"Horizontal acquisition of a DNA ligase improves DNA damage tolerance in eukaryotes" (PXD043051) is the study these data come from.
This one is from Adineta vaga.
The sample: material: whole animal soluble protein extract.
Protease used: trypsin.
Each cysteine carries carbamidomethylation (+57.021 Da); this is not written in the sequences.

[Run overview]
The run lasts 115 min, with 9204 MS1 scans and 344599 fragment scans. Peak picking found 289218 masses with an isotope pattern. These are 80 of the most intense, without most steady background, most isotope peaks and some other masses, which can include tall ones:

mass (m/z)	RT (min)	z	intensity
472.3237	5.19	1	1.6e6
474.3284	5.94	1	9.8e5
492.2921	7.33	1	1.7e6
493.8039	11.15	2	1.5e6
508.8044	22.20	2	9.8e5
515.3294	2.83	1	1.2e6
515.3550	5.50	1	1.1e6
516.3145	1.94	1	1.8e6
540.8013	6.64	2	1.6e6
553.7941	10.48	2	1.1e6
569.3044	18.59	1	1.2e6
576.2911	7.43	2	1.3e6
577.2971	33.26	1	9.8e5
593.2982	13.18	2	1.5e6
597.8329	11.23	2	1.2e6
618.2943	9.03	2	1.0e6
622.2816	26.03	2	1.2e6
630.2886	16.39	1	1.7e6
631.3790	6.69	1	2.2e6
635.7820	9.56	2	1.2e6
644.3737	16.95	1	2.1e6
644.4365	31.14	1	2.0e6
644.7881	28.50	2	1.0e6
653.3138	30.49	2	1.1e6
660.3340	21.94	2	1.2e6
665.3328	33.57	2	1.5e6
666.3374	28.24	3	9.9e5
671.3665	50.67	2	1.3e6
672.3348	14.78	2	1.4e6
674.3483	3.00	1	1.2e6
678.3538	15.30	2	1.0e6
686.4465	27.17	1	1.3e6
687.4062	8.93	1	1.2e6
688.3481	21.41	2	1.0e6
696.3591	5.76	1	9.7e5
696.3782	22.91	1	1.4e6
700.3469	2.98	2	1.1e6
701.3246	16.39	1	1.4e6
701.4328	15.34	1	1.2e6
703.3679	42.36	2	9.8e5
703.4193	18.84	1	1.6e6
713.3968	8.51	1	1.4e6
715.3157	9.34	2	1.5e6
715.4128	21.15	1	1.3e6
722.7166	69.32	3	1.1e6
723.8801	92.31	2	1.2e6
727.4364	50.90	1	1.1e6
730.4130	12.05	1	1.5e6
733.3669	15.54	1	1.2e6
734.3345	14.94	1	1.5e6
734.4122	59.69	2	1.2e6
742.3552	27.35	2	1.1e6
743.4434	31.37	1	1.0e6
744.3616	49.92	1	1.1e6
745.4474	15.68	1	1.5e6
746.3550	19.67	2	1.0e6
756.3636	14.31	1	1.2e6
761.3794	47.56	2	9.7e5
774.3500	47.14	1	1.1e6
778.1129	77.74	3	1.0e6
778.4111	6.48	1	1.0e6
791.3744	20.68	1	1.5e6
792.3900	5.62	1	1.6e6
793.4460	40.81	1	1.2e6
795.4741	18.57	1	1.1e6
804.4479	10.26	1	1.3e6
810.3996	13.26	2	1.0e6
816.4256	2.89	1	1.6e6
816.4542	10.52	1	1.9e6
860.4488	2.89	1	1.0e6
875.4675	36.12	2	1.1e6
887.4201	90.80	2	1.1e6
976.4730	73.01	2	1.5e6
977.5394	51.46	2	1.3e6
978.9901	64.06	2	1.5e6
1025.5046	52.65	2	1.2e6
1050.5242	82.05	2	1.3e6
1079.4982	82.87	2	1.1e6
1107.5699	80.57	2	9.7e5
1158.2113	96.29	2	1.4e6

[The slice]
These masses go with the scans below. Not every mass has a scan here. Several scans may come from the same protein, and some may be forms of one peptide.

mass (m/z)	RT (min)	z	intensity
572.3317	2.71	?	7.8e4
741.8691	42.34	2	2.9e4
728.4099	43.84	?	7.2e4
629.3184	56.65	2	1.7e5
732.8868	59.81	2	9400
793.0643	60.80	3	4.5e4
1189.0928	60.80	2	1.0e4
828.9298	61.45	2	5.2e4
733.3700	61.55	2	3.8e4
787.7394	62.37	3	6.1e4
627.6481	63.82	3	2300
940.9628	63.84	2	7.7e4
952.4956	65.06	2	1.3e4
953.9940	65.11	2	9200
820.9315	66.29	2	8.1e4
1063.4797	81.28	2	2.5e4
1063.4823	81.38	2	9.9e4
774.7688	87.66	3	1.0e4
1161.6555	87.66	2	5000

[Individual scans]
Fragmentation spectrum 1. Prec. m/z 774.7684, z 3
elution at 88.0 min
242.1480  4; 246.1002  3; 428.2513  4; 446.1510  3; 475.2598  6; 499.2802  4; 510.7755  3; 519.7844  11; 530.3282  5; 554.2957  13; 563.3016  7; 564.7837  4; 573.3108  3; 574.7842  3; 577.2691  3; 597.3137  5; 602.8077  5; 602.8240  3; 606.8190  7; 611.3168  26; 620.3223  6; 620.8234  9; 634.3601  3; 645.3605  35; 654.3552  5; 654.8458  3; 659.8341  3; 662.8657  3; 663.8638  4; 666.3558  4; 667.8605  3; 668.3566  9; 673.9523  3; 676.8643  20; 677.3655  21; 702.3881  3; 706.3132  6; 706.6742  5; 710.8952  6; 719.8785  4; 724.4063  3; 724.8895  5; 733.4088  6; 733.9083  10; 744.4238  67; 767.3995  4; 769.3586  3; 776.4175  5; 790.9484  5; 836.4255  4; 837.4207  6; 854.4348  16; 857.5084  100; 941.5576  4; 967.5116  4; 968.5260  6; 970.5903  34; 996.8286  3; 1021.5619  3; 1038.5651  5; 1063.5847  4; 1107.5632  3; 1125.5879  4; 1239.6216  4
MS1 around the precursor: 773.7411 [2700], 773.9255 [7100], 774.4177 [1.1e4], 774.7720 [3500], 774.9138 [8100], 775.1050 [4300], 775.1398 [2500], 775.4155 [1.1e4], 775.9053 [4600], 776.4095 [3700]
Possible peptides:
#1 QLIHSSTSIATNLIVVDEILR (favoured, 70%)
#2 QLIHSSTSIATNLVIVDEILR (outside chance, 15%)
Protein: a variant or close relative of Chaperonin (IZO911_LOCUS42953, A0A818NDQ4, Adineta steineri), if the peptide is right
Ion assignments (top candidate):
  530.3282 y_4
  645.3605 y_5
  744.4238 y_6
  242.1480 b_2
  666.3558 b_6
  767.3995 b_7
  854.4348 b_8
  967.5116 b_9
  1038.5651 b_10
  519.7844 b_10(2+)
  634.3601 y_11-NH3(2+)
  475.2598 b_4-NH3
  836.4255 b_8-H2O
  837.4207 b_8-NH3
  510.7755 b_10-H2O(2+)

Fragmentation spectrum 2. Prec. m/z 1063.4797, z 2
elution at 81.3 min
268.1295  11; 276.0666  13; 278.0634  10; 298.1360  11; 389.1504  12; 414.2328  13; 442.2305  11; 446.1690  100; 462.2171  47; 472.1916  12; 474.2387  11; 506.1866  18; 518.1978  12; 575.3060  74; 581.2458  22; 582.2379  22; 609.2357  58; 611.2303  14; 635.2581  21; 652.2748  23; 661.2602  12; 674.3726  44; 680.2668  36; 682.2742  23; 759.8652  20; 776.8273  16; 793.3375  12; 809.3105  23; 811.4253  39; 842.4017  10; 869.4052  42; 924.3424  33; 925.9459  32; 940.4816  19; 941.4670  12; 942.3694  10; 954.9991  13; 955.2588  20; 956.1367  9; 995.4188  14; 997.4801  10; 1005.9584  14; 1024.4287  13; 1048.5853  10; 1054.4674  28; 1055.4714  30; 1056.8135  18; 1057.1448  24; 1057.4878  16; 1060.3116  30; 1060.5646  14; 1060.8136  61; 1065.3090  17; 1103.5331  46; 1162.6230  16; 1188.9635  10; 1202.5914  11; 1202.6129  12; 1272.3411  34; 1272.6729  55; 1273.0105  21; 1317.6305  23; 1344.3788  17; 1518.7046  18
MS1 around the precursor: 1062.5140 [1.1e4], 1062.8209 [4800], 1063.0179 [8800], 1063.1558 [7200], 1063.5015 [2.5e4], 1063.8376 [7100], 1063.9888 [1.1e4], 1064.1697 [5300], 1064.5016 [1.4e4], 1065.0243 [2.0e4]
Possible peptides:
#1 ECLGFAEDVYEHVLGEEK with an M+2 precursor (probable, 90%)
Protein: a variant or close relative of Chaperonin (IZO911_LOCUS42953, A0A818NDQ4, Adineta steineri)
Ion assignments:
  462.2171 y_4
  575.3060 y_5
  674.3726 y_6
  811.4253 y_7
  940.4816 y_8
  1103.5331 y_9
  1202.6129 y_10
  1317.6305 y_11

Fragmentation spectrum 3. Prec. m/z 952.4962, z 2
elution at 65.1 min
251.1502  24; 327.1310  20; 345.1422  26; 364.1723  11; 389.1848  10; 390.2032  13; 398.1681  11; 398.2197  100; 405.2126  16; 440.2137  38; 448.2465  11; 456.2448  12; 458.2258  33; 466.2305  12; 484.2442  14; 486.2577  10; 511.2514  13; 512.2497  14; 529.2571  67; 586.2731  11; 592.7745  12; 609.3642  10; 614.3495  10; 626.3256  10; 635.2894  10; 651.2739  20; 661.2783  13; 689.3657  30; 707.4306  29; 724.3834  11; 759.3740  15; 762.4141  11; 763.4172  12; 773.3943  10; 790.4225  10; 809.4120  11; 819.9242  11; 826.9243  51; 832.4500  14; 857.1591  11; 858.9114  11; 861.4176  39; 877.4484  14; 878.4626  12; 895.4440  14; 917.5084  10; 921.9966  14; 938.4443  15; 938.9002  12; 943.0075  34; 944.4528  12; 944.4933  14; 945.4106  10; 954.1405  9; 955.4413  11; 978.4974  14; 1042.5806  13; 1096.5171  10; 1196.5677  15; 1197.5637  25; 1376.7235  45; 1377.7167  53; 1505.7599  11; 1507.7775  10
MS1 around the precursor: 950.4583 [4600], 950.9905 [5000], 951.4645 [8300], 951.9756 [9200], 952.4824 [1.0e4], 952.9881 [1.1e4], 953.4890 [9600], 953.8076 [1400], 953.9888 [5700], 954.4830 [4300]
Possible peptides:
#1 IHFPLVTYAPICSQEK with an M+1 precursor (favoured, 65%)
Protein: Tubulin alpha chain (EDS130_LOCUS6603, A0A813VGC1, Adineta ricciae), if the peptide is right
Ion assignments:
  651.2739 y_5
  861.4176 y_7
  1196.5677 y_10
  1505.7599 y_13
  826.9243 y_14(2+)
  895.4440 y_15(2+)
  251.1502 b_2
  398.2197 b_3
  707.4306 b_6
  1042.5806 b_9
  327.1310 int. SQE-H2O
  345.1422 int. SQE
  1197.5637 y_10+i

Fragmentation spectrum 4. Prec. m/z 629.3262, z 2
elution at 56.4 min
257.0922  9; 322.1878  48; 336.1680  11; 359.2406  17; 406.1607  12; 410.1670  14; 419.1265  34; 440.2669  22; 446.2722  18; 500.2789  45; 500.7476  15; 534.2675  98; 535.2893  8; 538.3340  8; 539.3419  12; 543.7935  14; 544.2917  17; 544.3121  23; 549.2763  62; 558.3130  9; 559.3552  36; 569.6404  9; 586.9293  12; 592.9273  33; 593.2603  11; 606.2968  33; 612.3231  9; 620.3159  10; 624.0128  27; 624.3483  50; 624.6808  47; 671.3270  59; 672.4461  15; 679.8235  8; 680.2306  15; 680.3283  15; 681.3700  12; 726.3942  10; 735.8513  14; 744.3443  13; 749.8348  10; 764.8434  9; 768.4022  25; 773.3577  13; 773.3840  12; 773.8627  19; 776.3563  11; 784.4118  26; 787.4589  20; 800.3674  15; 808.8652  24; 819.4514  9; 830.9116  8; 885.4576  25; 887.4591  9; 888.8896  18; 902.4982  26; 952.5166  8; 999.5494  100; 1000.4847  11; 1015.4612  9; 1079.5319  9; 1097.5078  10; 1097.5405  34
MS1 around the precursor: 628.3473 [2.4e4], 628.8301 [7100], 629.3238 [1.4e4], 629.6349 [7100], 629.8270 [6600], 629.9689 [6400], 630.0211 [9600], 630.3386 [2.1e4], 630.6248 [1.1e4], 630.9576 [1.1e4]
Possible peptides:
#1 NGSPDDLISAIR (secure, 99%)
Protein: Nuclear RNA export factor 1-like (EDS130_LOCUS4498, A0A813SER4, Adineta ricciae)
Ion assignments:
  359.2406 y_3
  446.2722 y_4
  559.3552 y_5
  672.4461 y_6
  787.4589 y_7
  902.4982 y_8
  999.5494 y_9
  500.2789 y_9(2+)
  543.7935 y_10(2+)
  885.4576 y_8-NH3
  535.2893 y_10-NH3(2+)
  620.3159 precursor-H2O(2+)
  544.2917 y_10(2+)+i

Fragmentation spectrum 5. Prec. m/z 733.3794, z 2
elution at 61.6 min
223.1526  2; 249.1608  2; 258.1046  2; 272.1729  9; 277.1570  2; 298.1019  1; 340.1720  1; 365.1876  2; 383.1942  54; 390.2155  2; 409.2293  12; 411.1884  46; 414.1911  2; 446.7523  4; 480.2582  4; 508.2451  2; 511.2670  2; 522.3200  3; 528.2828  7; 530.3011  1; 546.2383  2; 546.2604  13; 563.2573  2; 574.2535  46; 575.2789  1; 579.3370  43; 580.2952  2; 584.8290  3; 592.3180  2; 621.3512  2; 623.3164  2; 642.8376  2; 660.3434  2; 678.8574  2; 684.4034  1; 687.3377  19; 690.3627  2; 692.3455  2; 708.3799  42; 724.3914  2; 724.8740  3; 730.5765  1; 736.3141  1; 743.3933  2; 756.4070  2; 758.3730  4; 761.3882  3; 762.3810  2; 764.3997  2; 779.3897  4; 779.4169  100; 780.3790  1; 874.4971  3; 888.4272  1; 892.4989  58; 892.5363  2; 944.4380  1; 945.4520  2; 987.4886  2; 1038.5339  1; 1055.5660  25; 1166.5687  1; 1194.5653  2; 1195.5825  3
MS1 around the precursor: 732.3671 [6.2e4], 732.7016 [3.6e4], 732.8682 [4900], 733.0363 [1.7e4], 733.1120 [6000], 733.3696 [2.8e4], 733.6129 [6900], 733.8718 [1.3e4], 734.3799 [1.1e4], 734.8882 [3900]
Possible peptides:
#1 [-17.0265]-QADLYIAEGLHPR (secure, 99%)
Protein: a variant or close relative of Chaperonin (IZO911_LOCUS42953, A0A818NDQ4, Adineta steineri)
Ion assignments:
  272.1729 y_2
  409.2293 y_3
  522.3200 y_4
  579.3370 y_5
  708.3799 y_6
  779.4169 y_7
  390.2155 y_7(2+)
  892.4989 y_8
  446.7523 y_8(2+)
  1055.5660 y_9
  528.2828 y_9(2+)
  584.8290 y_10(2+)
  298.1019 b_3
  411.1884 b_4
  574.2535 b_5
  687.3377 b_6
  758.3730 b_7
  944.4380 b_9
  1194.5653 b_11
  690.3627 y_6-H2O
  762.3810 y_7-NH3
  874.4971 y_8-H2O
  1038.5339 y_9-NH3
  383.1942 a_4
  546.2604 a_5
  724.8740 precursor-NH3(2+)
  249.1608 int. LY-CO
  277.1570 int. LY

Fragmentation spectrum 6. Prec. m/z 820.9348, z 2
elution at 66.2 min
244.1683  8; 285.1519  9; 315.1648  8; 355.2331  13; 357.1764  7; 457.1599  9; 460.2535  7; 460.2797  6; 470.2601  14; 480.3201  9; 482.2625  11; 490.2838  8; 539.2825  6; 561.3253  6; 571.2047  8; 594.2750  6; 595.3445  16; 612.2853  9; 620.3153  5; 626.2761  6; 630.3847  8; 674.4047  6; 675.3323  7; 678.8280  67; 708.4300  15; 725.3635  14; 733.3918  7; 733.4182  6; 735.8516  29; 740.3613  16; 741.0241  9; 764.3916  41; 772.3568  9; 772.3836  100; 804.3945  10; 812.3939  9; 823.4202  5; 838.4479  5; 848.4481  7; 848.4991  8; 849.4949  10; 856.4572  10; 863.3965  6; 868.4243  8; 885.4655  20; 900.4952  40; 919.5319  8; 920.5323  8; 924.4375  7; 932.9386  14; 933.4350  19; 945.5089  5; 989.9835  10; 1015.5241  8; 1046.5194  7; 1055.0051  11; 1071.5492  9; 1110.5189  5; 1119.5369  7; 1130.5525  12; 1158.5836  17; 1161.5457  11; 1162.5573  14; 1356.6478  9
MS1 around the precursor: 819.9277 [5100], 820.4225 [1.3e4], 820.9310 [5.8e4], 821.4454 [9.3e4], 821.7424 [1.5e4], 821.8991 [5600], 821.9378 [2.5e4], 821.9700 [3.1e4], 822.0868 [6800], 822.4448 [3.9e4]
Possible peptides:
#1 IPVGIDIATGEAMEPK (probable, 90%)
Protein: a variant or close relative of Chaperonin (IZO911_LOCUS42953, A0A818NDQ4, Adineta steineri)
Ion assignments:
  244.1683 y_2
  933.4350 y_9
  1046.5194 y_10
  1161.5457 y_11
  764.3916 y_15(2+)
  480.3201 b_5
  595.3445 b_6
  708.4300 b_7
  919.5319 b_10-H2O
  920.5323 b_10-H2O+i
  1162.5573 y_11+i

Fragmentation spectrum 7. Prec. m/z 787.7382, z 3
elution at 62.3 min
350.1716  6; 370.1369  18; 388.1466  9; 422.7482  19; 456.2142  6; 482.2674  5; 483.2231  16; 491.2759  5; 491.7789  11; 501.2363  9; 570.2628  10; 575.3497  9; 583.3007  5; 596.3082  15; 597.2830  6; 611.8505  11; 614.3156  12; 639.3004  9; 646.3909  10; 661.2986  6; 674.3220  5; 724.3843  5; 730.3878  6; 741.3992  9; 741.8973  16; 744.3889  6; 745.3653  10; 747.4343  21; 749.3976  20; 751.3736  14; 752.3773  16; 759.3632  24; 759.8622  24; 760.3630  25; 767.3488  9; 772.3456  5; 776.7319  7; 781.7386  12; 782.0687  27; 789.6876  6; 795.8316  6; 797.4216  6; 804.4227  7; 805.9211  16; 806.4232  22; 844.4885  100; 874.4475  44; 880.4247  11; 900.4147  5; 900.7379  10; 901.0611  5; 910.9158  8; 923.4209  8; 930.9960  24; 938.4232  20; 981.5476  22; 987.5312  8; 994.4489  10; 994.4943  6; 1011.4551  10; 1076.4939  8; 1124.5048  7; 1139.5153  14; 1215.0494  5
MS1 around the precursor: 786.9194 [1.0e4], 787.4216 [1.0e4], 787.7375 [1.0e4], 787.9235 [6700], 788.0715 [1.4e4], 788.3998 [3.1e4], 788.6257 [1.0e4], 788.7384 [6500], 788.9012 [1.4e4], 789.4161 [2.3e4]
Possible peptides:
#1 DGNTLLHEMQVQH[+15.9949]PTASLIAR[+14.0157] (outside chance, 30%)
#2 DGNTLLHEMQVQHP[+15.9949]TASLIAR[+14.0157] (outside chance, 10%)
Protein: a variant or close relative of Chaperonin (IZO911_LOCUS42953, A0A818NDQ4, Adineta steineri), if the peptide is right
Ion assignments (top candidate):
  611.8505 y_11(2+)
  741.3992 y_13(2+)
  805.9211 y_14(2+)
  874.4475 y_15(2+)
  930.9960 y_16(2+)
  987.5312 y_17(2+)
  730.3878 y_19(3+)
  749.3976 y_20(3+)
  388.1466 b_4
  501.2363 b_5
  614.3156 b_6
  751.3736 b_7
  880.4247 b_8
  1011.4551 b_9
  1139.5153 b_10
  570.2628 b_10(2+)
  760.3630 b_13(2+)
  370.1369 b_4-H2O
  483.2231 b_5-H2O
  596.3082 b_6-H2O
  597.2830 b_6-NH3
  781.7386 precursor-H2O(3+)
  782.0687 precursor-NH3(3+)
  741.8973 y_13(2+)+i
  806.4232 y_14(2+)+i

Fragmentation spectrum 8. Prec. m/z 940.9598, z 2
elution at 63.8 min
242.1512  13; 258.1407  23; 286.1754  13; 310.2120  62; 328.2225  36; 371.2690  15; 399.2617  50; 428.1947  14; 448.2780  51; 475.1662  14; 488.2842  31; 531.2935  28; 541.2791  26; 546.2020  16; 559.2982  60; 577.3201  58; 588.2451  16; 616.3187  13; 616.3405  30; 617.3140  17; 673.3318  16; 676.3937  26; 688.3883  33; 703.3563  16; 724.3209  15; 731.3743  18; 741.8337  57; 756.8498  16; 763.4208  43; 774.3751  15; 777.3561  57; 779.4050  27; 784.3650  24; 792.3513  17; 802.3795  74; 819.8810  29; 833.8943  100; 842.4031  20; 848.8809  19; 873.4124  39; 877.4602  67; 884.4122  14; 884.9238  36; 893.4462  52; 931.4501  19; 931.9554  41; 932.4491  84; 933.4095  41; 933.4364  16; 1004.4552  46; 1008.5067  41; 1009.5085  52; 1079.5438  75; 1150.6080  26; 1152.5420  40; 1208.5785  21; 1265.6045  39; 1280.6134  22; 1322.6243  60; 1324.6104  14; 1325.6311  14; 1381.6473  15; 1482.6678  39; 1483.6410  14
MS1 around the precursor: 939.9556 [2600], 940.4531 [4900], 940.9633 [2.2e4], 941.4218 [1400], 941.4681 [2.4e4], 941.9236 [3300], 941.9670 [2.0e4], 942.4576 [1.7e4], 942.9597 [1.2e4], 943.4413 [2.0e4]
Possible peptides:
#1 LTLACGGEAMNSVESLTK (secure, 99%)
Protein: a variant or close relative of Chaperonin (IZO911_LOCUS42953, A0A818NDQ4, Adineta steineri)
Ion assignments:
  448.2780 y_4
  577.3201 y_5
  676.3937 y_6
  763.4208 y_7
  877.4602 y_8
  1008.5067 y_9
  1079.5438 y_10
  1208.5785 y_11
  1265.6045 y_12
  1322.6243 y_13
  1482.6678 y_14
  741.8337 y_14(2+)
  777.3561 y_15(2+)
  833.8943 y_16(2+)
  884.4122 y_17(2+)
  328.2225 b_3
  399.2617 b_4
  559.2982 b_5
  616.3187 b_6
  673.3318 b_7
  802.3795 b_8
  873.4124 b_9
  1004.4552 b_10
  310.2120 b_3-H2O
  541.2791 b_5-H2O
  784.3650 b_8-H2O
  371.2690 a_4
  531.2935 a_5
  931.9554 precursor-H2O(2+)
  932.4491 precursor-NH3(2+)
  286.1754 int. TLA
  1009.5085 y_9+i

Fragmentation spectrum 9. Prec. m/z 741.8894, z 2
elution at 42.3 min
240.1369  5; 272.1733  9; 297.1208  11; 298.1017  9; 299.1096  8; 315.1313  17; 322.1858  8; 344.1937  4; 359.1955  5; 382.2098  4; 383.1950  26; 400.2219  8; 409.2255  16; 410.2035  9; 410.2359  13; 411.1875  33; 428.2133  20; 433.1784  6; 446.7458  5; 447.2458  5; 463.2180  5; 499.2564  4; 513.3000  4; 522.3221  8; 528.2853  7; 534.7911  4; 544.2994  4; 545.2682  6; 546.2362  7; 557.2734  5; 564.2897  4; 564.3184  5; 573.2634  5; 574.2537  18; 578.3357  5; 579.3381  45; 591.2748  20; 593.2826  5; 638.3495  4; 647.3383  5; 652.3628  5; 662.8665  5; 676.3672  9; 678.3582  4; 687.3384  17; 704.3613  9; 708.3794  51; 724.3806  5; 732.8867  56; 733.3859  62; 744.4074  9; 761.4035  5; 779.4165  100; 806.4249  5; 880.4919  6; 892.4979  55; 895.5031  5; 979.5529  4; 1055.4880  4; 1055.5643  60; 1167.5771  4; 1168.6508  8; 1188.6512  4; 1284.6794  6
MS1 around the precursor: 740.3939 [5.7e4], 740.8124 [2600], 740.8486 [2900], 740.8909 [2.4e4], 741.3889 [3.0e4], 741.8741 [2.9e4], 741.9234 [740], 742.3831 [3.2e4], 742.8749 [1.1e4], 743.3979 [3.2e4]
Relative to scan 5, this peptide measures about 17.02 Da heavier. Recurring here: that scan's y_4, y_5, y_6, y_7, y_8, y_8(2+), y_9 and y_9(2+). Shifted by that mass: that scan's b_4 to 428.2133, b_5 to 591.2748, b_6 to 704.3613.
Possible peptides:
#1 QADLYIAEGLHPR (secure, 99%)
Protein: a variant or close relative of Chaperonin (IZO911_LOCUS42953, A0A818NDQ4, Adineta steineri)
Ion assignments:
  272.1733 y_2
  409.2255 y_3
  522.3221 y_4
  579.3381 y_5
  708.3794 y_6
  779.4165 y_7
  892.4979 y_8
  446.7458 y_8(2+)
  1055.5643 y_9
  528.2853 y_9(2+)
  1168.6508 y_10
  315.1313 b_3
  428.2133 b_4
  591.2748 b_5
  704.3613 b_6
  761.4035 y_7-H2O
  297.1208 b_3-H2O
  298.1017 b_3-NH3
  410.2035 b_4-H2O
  411.1875 b_4-NH3
  573.2634 b_5-H2O
  574.2537 b_5-NH3
  687.3384 b_6-NH3
  400.2219 a_4
  676.3672 a_6
  732.8867 precursor-H2O(2+)
  733.3859 precursor-NH3(2+)
  463.2180 int. ADLY
  447.2458 y_8(2+)+i

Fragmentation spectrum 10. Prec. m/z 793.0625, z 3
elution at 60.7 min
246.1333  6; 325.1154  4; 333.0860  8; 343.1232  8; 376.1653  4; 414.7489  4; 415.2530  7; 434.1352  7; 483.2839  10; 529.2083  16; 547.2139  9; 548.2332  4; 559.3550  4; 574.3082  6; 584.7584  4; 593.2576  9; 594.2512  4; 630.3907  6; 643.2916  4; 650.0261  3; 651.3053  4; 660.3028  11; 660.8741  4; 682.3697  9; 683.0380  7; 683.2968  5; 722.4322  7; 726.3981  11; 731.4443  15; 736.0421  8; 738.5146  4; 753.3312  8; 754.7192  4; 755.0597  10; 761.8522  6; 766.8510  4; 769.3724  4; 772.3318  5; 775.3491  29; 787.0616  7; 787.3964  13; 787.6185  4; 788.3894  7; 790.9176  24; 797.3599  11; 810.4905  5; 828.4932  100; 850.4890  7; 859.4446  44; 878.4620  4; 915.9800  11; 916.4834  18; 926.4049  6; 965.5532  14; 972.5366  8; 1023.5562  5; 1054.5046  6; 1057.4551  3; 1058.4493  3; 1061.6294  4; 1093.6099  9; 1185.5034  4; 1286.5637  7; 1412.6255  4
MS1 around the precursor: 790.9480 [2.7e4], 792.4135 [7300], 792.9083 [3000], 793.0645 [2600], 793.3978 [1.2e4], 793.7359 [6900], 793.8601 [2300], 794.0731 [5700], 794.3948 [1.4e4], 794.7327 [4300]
Possible peptides:
#1 DGCTLLHEMQVQHPTASLIAR (secure, 99%)
Protein: a variant or close relative of Chaperonin (IZO911_LOCUS42953, A0A818NDQ4, Adineta steineri)
Ion assignments:
  559.3550 y_5
  630.3907 y_6
  731.4443 y_7
  828.4932 y_8
  414.7489 y_8(2+)
  965.5532 y_9
  483.2839 y_9(2+)
  1093.6099 y_10
  660.8741 y_12(2+)
  726.3981 y_13(2+)
  790.9176 y_14(2+)
  859.4446 y_15(2+)
  915.9800 y_16(2+)
  972.5366 y_17(2+)
  682.3697 y_18(3+)
  754.7192 y_20(3+)
  333.0860 b_3
  434.1352 b_4
  547.2139 b_5
  660.3028 b_6
  797.3599 b_7
  926.4049 b_8
  1057.4551 b_9
  1185.5034 b_10
  593.2576 b_10(2+)
  1412.6255 b_12
  775.3491 b_13(2+)
  810.4905 y_8-H2O
  529.2083 b_5-H2O
  769.3724 a_7
  787.0616 precursor-H2O(3+)
  787.3964 precursor-NH3(3+)
  755.0597 y_20(3+)+i
  916.4834 y_16(2+)+i
  1058.4493 b_9+i

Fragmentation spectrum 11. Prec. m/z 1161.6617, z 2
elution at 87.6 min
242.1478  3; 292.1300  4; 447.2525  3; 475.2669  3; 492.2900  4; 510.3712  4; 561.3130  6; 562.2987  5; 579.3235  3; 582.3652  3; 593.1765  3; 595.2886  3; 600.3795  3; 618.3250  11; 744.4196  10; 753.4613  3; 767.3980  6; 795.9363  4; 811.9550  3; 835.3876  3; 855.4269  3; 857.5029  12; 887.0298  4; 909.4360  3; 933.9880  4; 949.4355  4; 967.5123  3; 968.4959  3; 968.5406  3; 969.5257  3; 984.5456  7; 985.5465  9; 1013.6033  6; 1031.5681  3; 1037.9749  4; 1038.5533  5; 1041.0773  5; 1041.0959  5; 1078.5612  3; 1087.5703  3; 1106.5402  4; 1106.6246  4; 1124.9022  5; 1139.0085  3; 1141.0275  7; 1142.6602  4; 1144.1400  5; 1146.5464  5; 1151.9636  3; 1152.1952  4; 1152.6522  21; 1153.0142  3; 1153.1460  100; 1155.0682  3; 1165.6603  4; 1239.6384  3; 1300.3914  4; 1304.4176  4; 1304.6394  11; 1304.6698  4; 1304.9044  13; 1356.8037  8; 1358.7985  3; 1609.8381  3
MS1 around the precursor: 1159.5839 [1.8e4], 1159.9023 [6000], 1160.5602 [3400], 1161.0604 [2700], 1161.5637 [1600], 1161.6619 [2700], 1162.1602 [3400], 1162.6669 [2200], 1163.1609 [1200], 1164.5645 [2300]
Possible peptides:
#1 QLIHSSTSIATNLIVVDEILR (probable, 90%)
Protein: a variant or close relative of Chaperonin (IZO911_LOCUS42953, A0A818NDQ4, Adineta steineri)
Ion assignments:
  744.4196 y_6
  984.5456 y_18(2+)
  1041.0773 y_19(2+)
  242.1478 b_2
  492.2900 b_4
  579.3235 b_5
  767.3980 b_7
  967.5123 b_9
  1038.5533 b_10
  475.2669 b_4-NH3
  561.3130 b_5-H2O
  562.2987 b_5-NH3
  618.3250 b_12-H2O(2+)
  1152.6522 precursor-H2O(2+)
  1153.1460 precursor-NH3(2+)

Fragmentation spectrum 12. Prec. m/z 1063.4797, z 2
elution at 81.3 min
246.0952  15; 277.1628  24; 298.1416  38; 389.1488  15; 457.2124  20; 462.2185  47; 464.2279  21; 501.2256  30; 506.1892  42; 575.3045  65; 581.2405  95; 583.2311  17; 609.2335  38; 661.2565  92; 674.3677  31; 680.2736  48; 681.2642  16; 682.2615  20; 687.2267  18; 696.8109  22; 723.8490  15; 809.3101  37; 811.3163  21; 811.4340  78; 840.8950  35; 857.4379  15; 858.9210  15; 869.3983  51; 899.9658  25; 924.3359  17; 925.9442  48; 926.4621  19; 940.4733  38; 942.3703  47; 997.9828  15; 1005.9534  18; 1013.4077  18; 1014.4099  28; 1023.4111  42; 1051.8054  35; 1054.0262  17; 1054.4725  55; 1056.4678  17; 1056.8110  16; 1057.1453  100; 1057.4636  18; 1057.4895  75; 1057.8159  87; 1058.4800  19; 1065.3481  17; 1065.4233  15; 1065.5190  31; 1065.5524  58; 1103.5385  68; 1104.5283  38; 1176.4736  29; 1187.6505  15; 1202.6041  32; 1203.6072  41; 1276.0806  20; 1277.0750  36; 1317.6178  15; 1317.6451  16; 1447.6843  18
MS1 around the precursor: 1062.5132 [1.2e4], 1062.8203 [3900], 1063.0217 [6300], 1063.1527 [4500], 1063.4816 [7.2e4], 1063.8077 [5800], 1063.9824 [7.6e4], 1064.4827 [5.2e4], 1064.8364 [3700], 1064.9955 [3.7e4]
Possible peptides:
#1 ECLGFAEDVYEHVLGEEK with an M+2 precursor (secure, 99%)
Protein: a variant or close relative of Chaperonin (IZO911_LOCUS42953, A0A818NDQ4, Adineta steineri)
Ion assignments:
  462.2185 y_4
  575.3045 y_5
  674.3677 y_6
  811.4340 y_7
  940.4733 y_8
  1103.5385 y_9
  1202.6041 y_10
  1317.6451 y_11
  723.8490 y_12(2+)
  1203.6072 y_10+i

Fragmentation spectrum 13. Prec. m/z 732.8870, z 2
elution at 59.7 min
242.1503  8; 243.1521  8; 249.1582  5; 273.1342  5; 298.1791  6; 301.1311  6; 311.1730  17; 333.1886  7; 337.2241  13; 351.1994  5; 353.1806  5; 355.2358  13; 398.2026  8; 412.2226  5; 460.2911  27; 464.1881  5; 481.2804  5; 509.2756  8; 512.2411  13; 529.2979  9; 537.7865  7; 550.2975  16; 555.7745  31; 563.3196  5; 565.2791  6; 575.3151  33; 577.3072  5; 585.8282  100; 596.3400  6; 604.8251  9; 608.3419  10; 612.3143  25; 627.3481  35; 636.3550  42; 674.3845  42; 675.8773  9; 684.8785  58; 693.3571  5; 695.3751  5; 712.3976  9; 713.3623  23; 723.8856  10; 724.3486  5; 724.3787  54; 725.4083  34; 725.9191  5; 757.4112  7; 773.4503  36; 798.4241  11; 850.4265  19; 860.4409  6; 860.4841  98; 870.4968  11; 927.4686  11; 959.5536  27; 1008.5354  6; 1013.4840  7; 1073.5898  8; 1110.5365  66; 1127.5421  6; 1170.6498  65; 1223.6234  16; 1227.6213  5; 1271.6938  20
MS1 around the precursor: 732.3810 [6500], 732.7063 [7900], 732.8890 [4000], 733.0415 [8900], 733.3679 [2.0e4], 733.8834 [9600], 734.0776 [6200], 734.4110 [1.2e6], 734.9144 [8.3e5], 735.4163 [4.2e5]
Possible peptides:
#1 QLLPYHYFIDR (secure, 99%)
Protein: Nuclear RNA export factor 1-like (EDS130_LOCUS4498, A0A813SER4, Adineta ricciae)
Ion assignments:
  550.2975 y_4
  713.3623 y_5
  850.4265 y_6
  1013.4840 y_7
  1110.5365 y_8
  555.7745 y_8(2+)
  1223.6234 y_9
  612.3143 y_9(2+)
  242.1503 b_2
  355.2358 b_3
  337.2241 b_3-H2O
  723.8856 precursor-H2O(2+)
  724.3787 precursor-NH3(2+)

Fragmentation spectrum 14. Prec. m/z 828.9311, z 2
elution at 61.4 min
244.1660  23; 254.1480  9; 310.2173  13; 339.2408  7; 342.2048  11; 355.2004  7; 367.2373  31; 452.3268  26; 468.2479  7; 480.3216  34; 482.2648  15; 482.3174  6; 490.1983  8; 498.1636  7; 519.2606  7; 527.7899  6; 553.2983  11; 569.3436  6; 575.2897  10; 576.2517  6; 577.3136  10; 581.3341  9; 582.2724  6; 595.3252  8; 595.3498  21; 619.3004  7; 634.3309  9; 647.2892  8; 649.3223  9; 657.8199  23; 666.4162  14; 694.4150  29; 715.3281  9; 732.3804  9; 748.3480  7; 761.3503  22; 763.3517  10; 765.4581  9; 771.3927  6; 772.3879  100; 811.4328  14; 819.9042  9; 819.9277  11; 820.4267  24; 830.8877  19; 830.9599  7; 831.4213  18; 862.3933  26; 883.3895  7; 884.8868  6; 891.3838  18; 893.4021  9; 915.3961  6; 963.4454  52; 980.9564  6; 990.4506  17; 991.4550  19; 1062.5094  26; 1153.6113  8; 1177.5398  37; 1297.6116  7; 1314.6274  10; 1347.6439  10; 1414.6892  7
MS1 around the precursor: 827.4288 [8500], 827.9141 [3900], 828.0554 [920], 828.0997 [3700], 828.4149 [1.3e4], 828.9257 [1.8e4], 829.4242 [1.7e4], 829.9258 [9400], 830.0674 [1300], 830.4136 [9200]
Possible peptides:
#1 IPVGIDITTGDAMEPK (secure, 99%)
Protein: a variant or close relative of Chaperonin (IZO911_LOCUS42953, A0A818NDQ4, Adineta steineri)
Ion assignments:
  244.1660 y_2
  575.2897 y_5
  1062.5094 y_10
  1177.5398 y_11
  1347.6439 y_13
  772.3879 y_15(2+)
  310.2173 b_3
  367.2373 b_4
  480.3216 b_5
  595.3498 b_6
  1153.6113 b_12
  355.2004 y_3-H2O
  339.2408 a_4
  452.3268 a_5
  819.9277 precursor-H2O(2+)
  820.4267 precursor-NH3(2+)
  254.1480 int. PVG
  342.2048 int. IDI
  482.2648 int. PVGID

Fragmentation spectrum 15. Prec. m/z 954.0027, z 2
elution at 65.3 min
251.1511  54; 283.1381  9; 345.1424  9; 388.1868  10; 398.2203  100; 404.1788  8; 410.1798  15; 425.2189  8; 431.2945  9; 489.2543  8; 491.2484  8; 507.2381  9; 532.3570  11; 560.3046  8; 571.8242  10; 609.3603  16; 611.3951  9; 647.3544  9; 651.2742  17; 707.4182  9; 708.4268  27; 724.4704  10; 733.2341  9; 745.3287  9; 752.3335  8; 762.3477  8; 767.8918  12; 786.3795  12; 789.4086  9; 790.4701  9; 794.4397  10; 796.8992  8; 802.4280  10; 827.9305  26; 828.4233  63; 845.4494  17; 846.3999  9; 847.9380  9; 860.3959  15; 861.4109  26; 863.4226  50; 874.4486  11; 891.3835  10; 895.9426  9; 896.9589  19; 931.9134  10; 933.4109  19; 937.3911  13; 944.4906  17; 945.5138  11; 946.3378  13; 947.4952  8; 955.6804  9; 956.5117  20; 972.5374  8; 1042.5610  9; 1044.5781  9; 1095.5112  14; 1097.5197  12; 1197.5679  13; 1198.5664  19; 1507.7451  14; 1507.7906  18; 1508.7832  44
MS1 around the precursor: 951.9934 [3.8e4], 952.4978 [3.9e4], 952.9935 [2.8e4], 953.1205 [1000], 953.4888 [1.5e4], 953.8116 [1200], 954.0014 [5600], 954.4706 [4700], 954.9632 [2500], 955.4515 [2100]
Possible peptides: no confident match

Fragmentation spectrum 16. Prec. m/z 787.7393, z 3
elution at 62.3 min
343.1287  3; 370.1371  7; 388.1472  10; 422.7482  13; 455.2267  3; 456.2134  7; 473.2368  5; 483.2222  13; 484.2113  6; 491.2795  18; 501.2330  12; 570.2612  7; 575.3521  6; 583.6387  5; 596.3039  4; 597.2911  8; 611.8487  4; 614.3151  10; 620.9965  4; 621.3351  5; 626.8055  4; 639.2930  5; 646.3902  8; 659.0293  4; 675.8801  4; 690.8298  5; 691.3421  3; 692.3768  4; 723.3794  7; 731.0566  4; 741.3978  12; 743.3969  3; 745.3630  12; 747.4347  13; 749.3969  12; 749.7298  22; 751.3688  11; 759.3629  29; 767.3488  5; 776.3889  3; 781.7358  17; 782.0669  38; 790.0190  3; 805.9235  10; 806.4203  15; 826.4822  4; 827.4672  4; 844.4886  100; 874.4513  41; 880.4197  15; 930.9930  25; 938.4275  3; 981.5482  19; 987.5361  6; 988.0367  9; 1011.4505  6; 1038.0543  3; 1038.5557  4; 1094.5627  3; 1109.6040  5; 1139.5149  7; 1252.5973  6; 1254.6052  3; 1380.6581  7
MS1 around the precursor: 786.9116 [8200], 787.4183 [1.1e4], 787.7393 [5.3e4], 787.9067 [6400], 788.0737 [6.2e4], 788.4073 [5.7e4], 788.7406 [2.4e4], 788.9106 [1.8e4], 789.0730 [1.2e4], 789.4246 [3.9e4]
Possible peptides:
#1 DGNTLLHEMQVQH[+15.9949]PTASLIAR[+14.0157] (outside chance, 20%)
#2 DGNTLLHEMQVQHP[+15.9949]TASLIAR[+14.0157] (outside chance, 20%)
Protein: a variant or close relative of Chaperonin (IZO911_LOCUS42953, A0A818NDQ4, Adineta steineri), if the peptide is right
Ion assignments (top candidate):
  611.8487 y_11(2+)
  675.8801 y_12(2+)
  741.3978 y_13(2+)
  805.9235 y_14(2+)
  874.4513 y_15(2+)
  930.9930 y_16(2+)
  987.5361 y_17(2+)
  1038.0543 y_18(2+)
  692.3768 y_18(3+)
  749.3969 y_20(3+)
  388.1472 b_4
  501.2330 b_5
  614.3151 b_6
  751.3688 b_7
  880.4197 b_8
  1011.4505 b_9
  1139.5149 b_10
  570.2612 b_10(2+)
  938.4275 b_17(2+)
  370.1371 b_4-H2O
  483.2222 b_5-H2O
  484.2113 b_5-NH3
  596.3039 b_6-H2O
  597.2911 b_6-NH3
  473.2368 a_5
  723.3794 a_7
  781.7358 precursor-H2O(3+)
  782.0669 precursor-NH3(3+)
  749.7298 y_20(3+)+i
  806.4203 y_14(2+)+i
  988.0367 y_17(2+)+i
  1038.5557 y_18(2+)+i

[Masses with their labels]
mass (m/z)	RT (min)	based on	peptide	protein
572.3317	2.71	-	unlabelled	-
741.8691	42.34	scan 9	QADLYIAEGLHPR	a variant or close relative of Chaperonin (A0A818NDQ4)
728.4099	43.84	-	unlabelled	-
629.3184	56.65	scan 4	NGSPDDLISAIR	Nuclear RNA export factor 1-like (A0A813SER4)
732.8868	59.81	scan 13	QLLPYHYFIDR	Nuclear RNA export factor 1-like (A0A813SER4)
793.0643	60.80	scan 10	DGCTLLHEMQVQHPTASLIAR	a variant or close relative of Chaperonin (A0A818NDQ4)
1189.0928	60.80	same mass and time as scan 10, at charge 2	DGCTLLHEMQVQHPTASLIAR	a variant or close relative of Chaperonin (A0A818NDQ4)
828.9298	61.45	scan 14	IPVGIDITTGDAMEPK	a variant or close relative of Chaperonin (A0A818NDQ4)
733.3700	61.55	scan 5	[-17.0265]-QADLYIAEGLHPR	a variant or close relative of Chaperonin (A0A818NDQ4)
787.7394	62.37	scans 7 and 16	DGNTLLHEMQVQH[+15.9949]PTASLIAR[+14.0157] (only a guess)	a variant or close relative of Chaperonin (A0A818NDQ4), if the peptide is right
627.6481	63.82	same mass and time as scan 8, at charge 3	LTLACGGEAMNSVESLTK	a variant or close relative of Chaperonin (A0A818NDQ4)
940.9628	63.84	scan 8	LTLACGGEAMNSVESLTK	a variant or close relative of Chaperonin (A0A818NDQ4)
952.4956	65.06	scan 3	IHFPLVTYAPICSQEK with an M+1 precursor (uncertain)	Tubulin alpha chain (A0A813VGC1), if the peptide is right
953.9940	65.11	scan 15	unlabelled	-
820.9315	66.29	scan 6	IPVGIDIATGEAMEPK	a variant or close relative of Chaperonin (A0A818NDQ4)
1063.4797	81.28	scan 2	ECLGFAEDVYEHVLGEEK with an M+2 precursor	a variant or close relative of Chaperonin (A0A818NDQ4)
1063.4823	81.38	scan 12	ECLGFAEDVYEHVLGEEK with an M+2 precursor	a variant or close relative of Chaperonin (A0A818NDQ4)
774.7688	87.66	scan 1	QLIHSSTSIATNLIVVDEILR (uncertain)	a variant or close relative of Chaperonin (A0A818NDQ4), if the peptide is right
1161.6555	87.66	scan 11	QLIHSSTSIATNLIVVDEILR	a variant or close relative of Chaperonin (A0A818NDQ4)

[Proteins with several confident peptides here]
- Scans 2, 5, 6, 8, 9, 10, 11, 12 and 14: 7 peptides of Chaperonin (IZO911_LOCUS42953, A0A818NDQ4, Adineta steineri) or of its close relatives. Scans 1, 7 and 16 may belong here too.
- Scans 4 and 13: 2 peptides of Nuclear RNA export factor 1-like (EDS130_LOCUS4498, A0A813SER4, Adineta ricciae). These scans cover residues 130-140 and 318-329 of its 624 residues.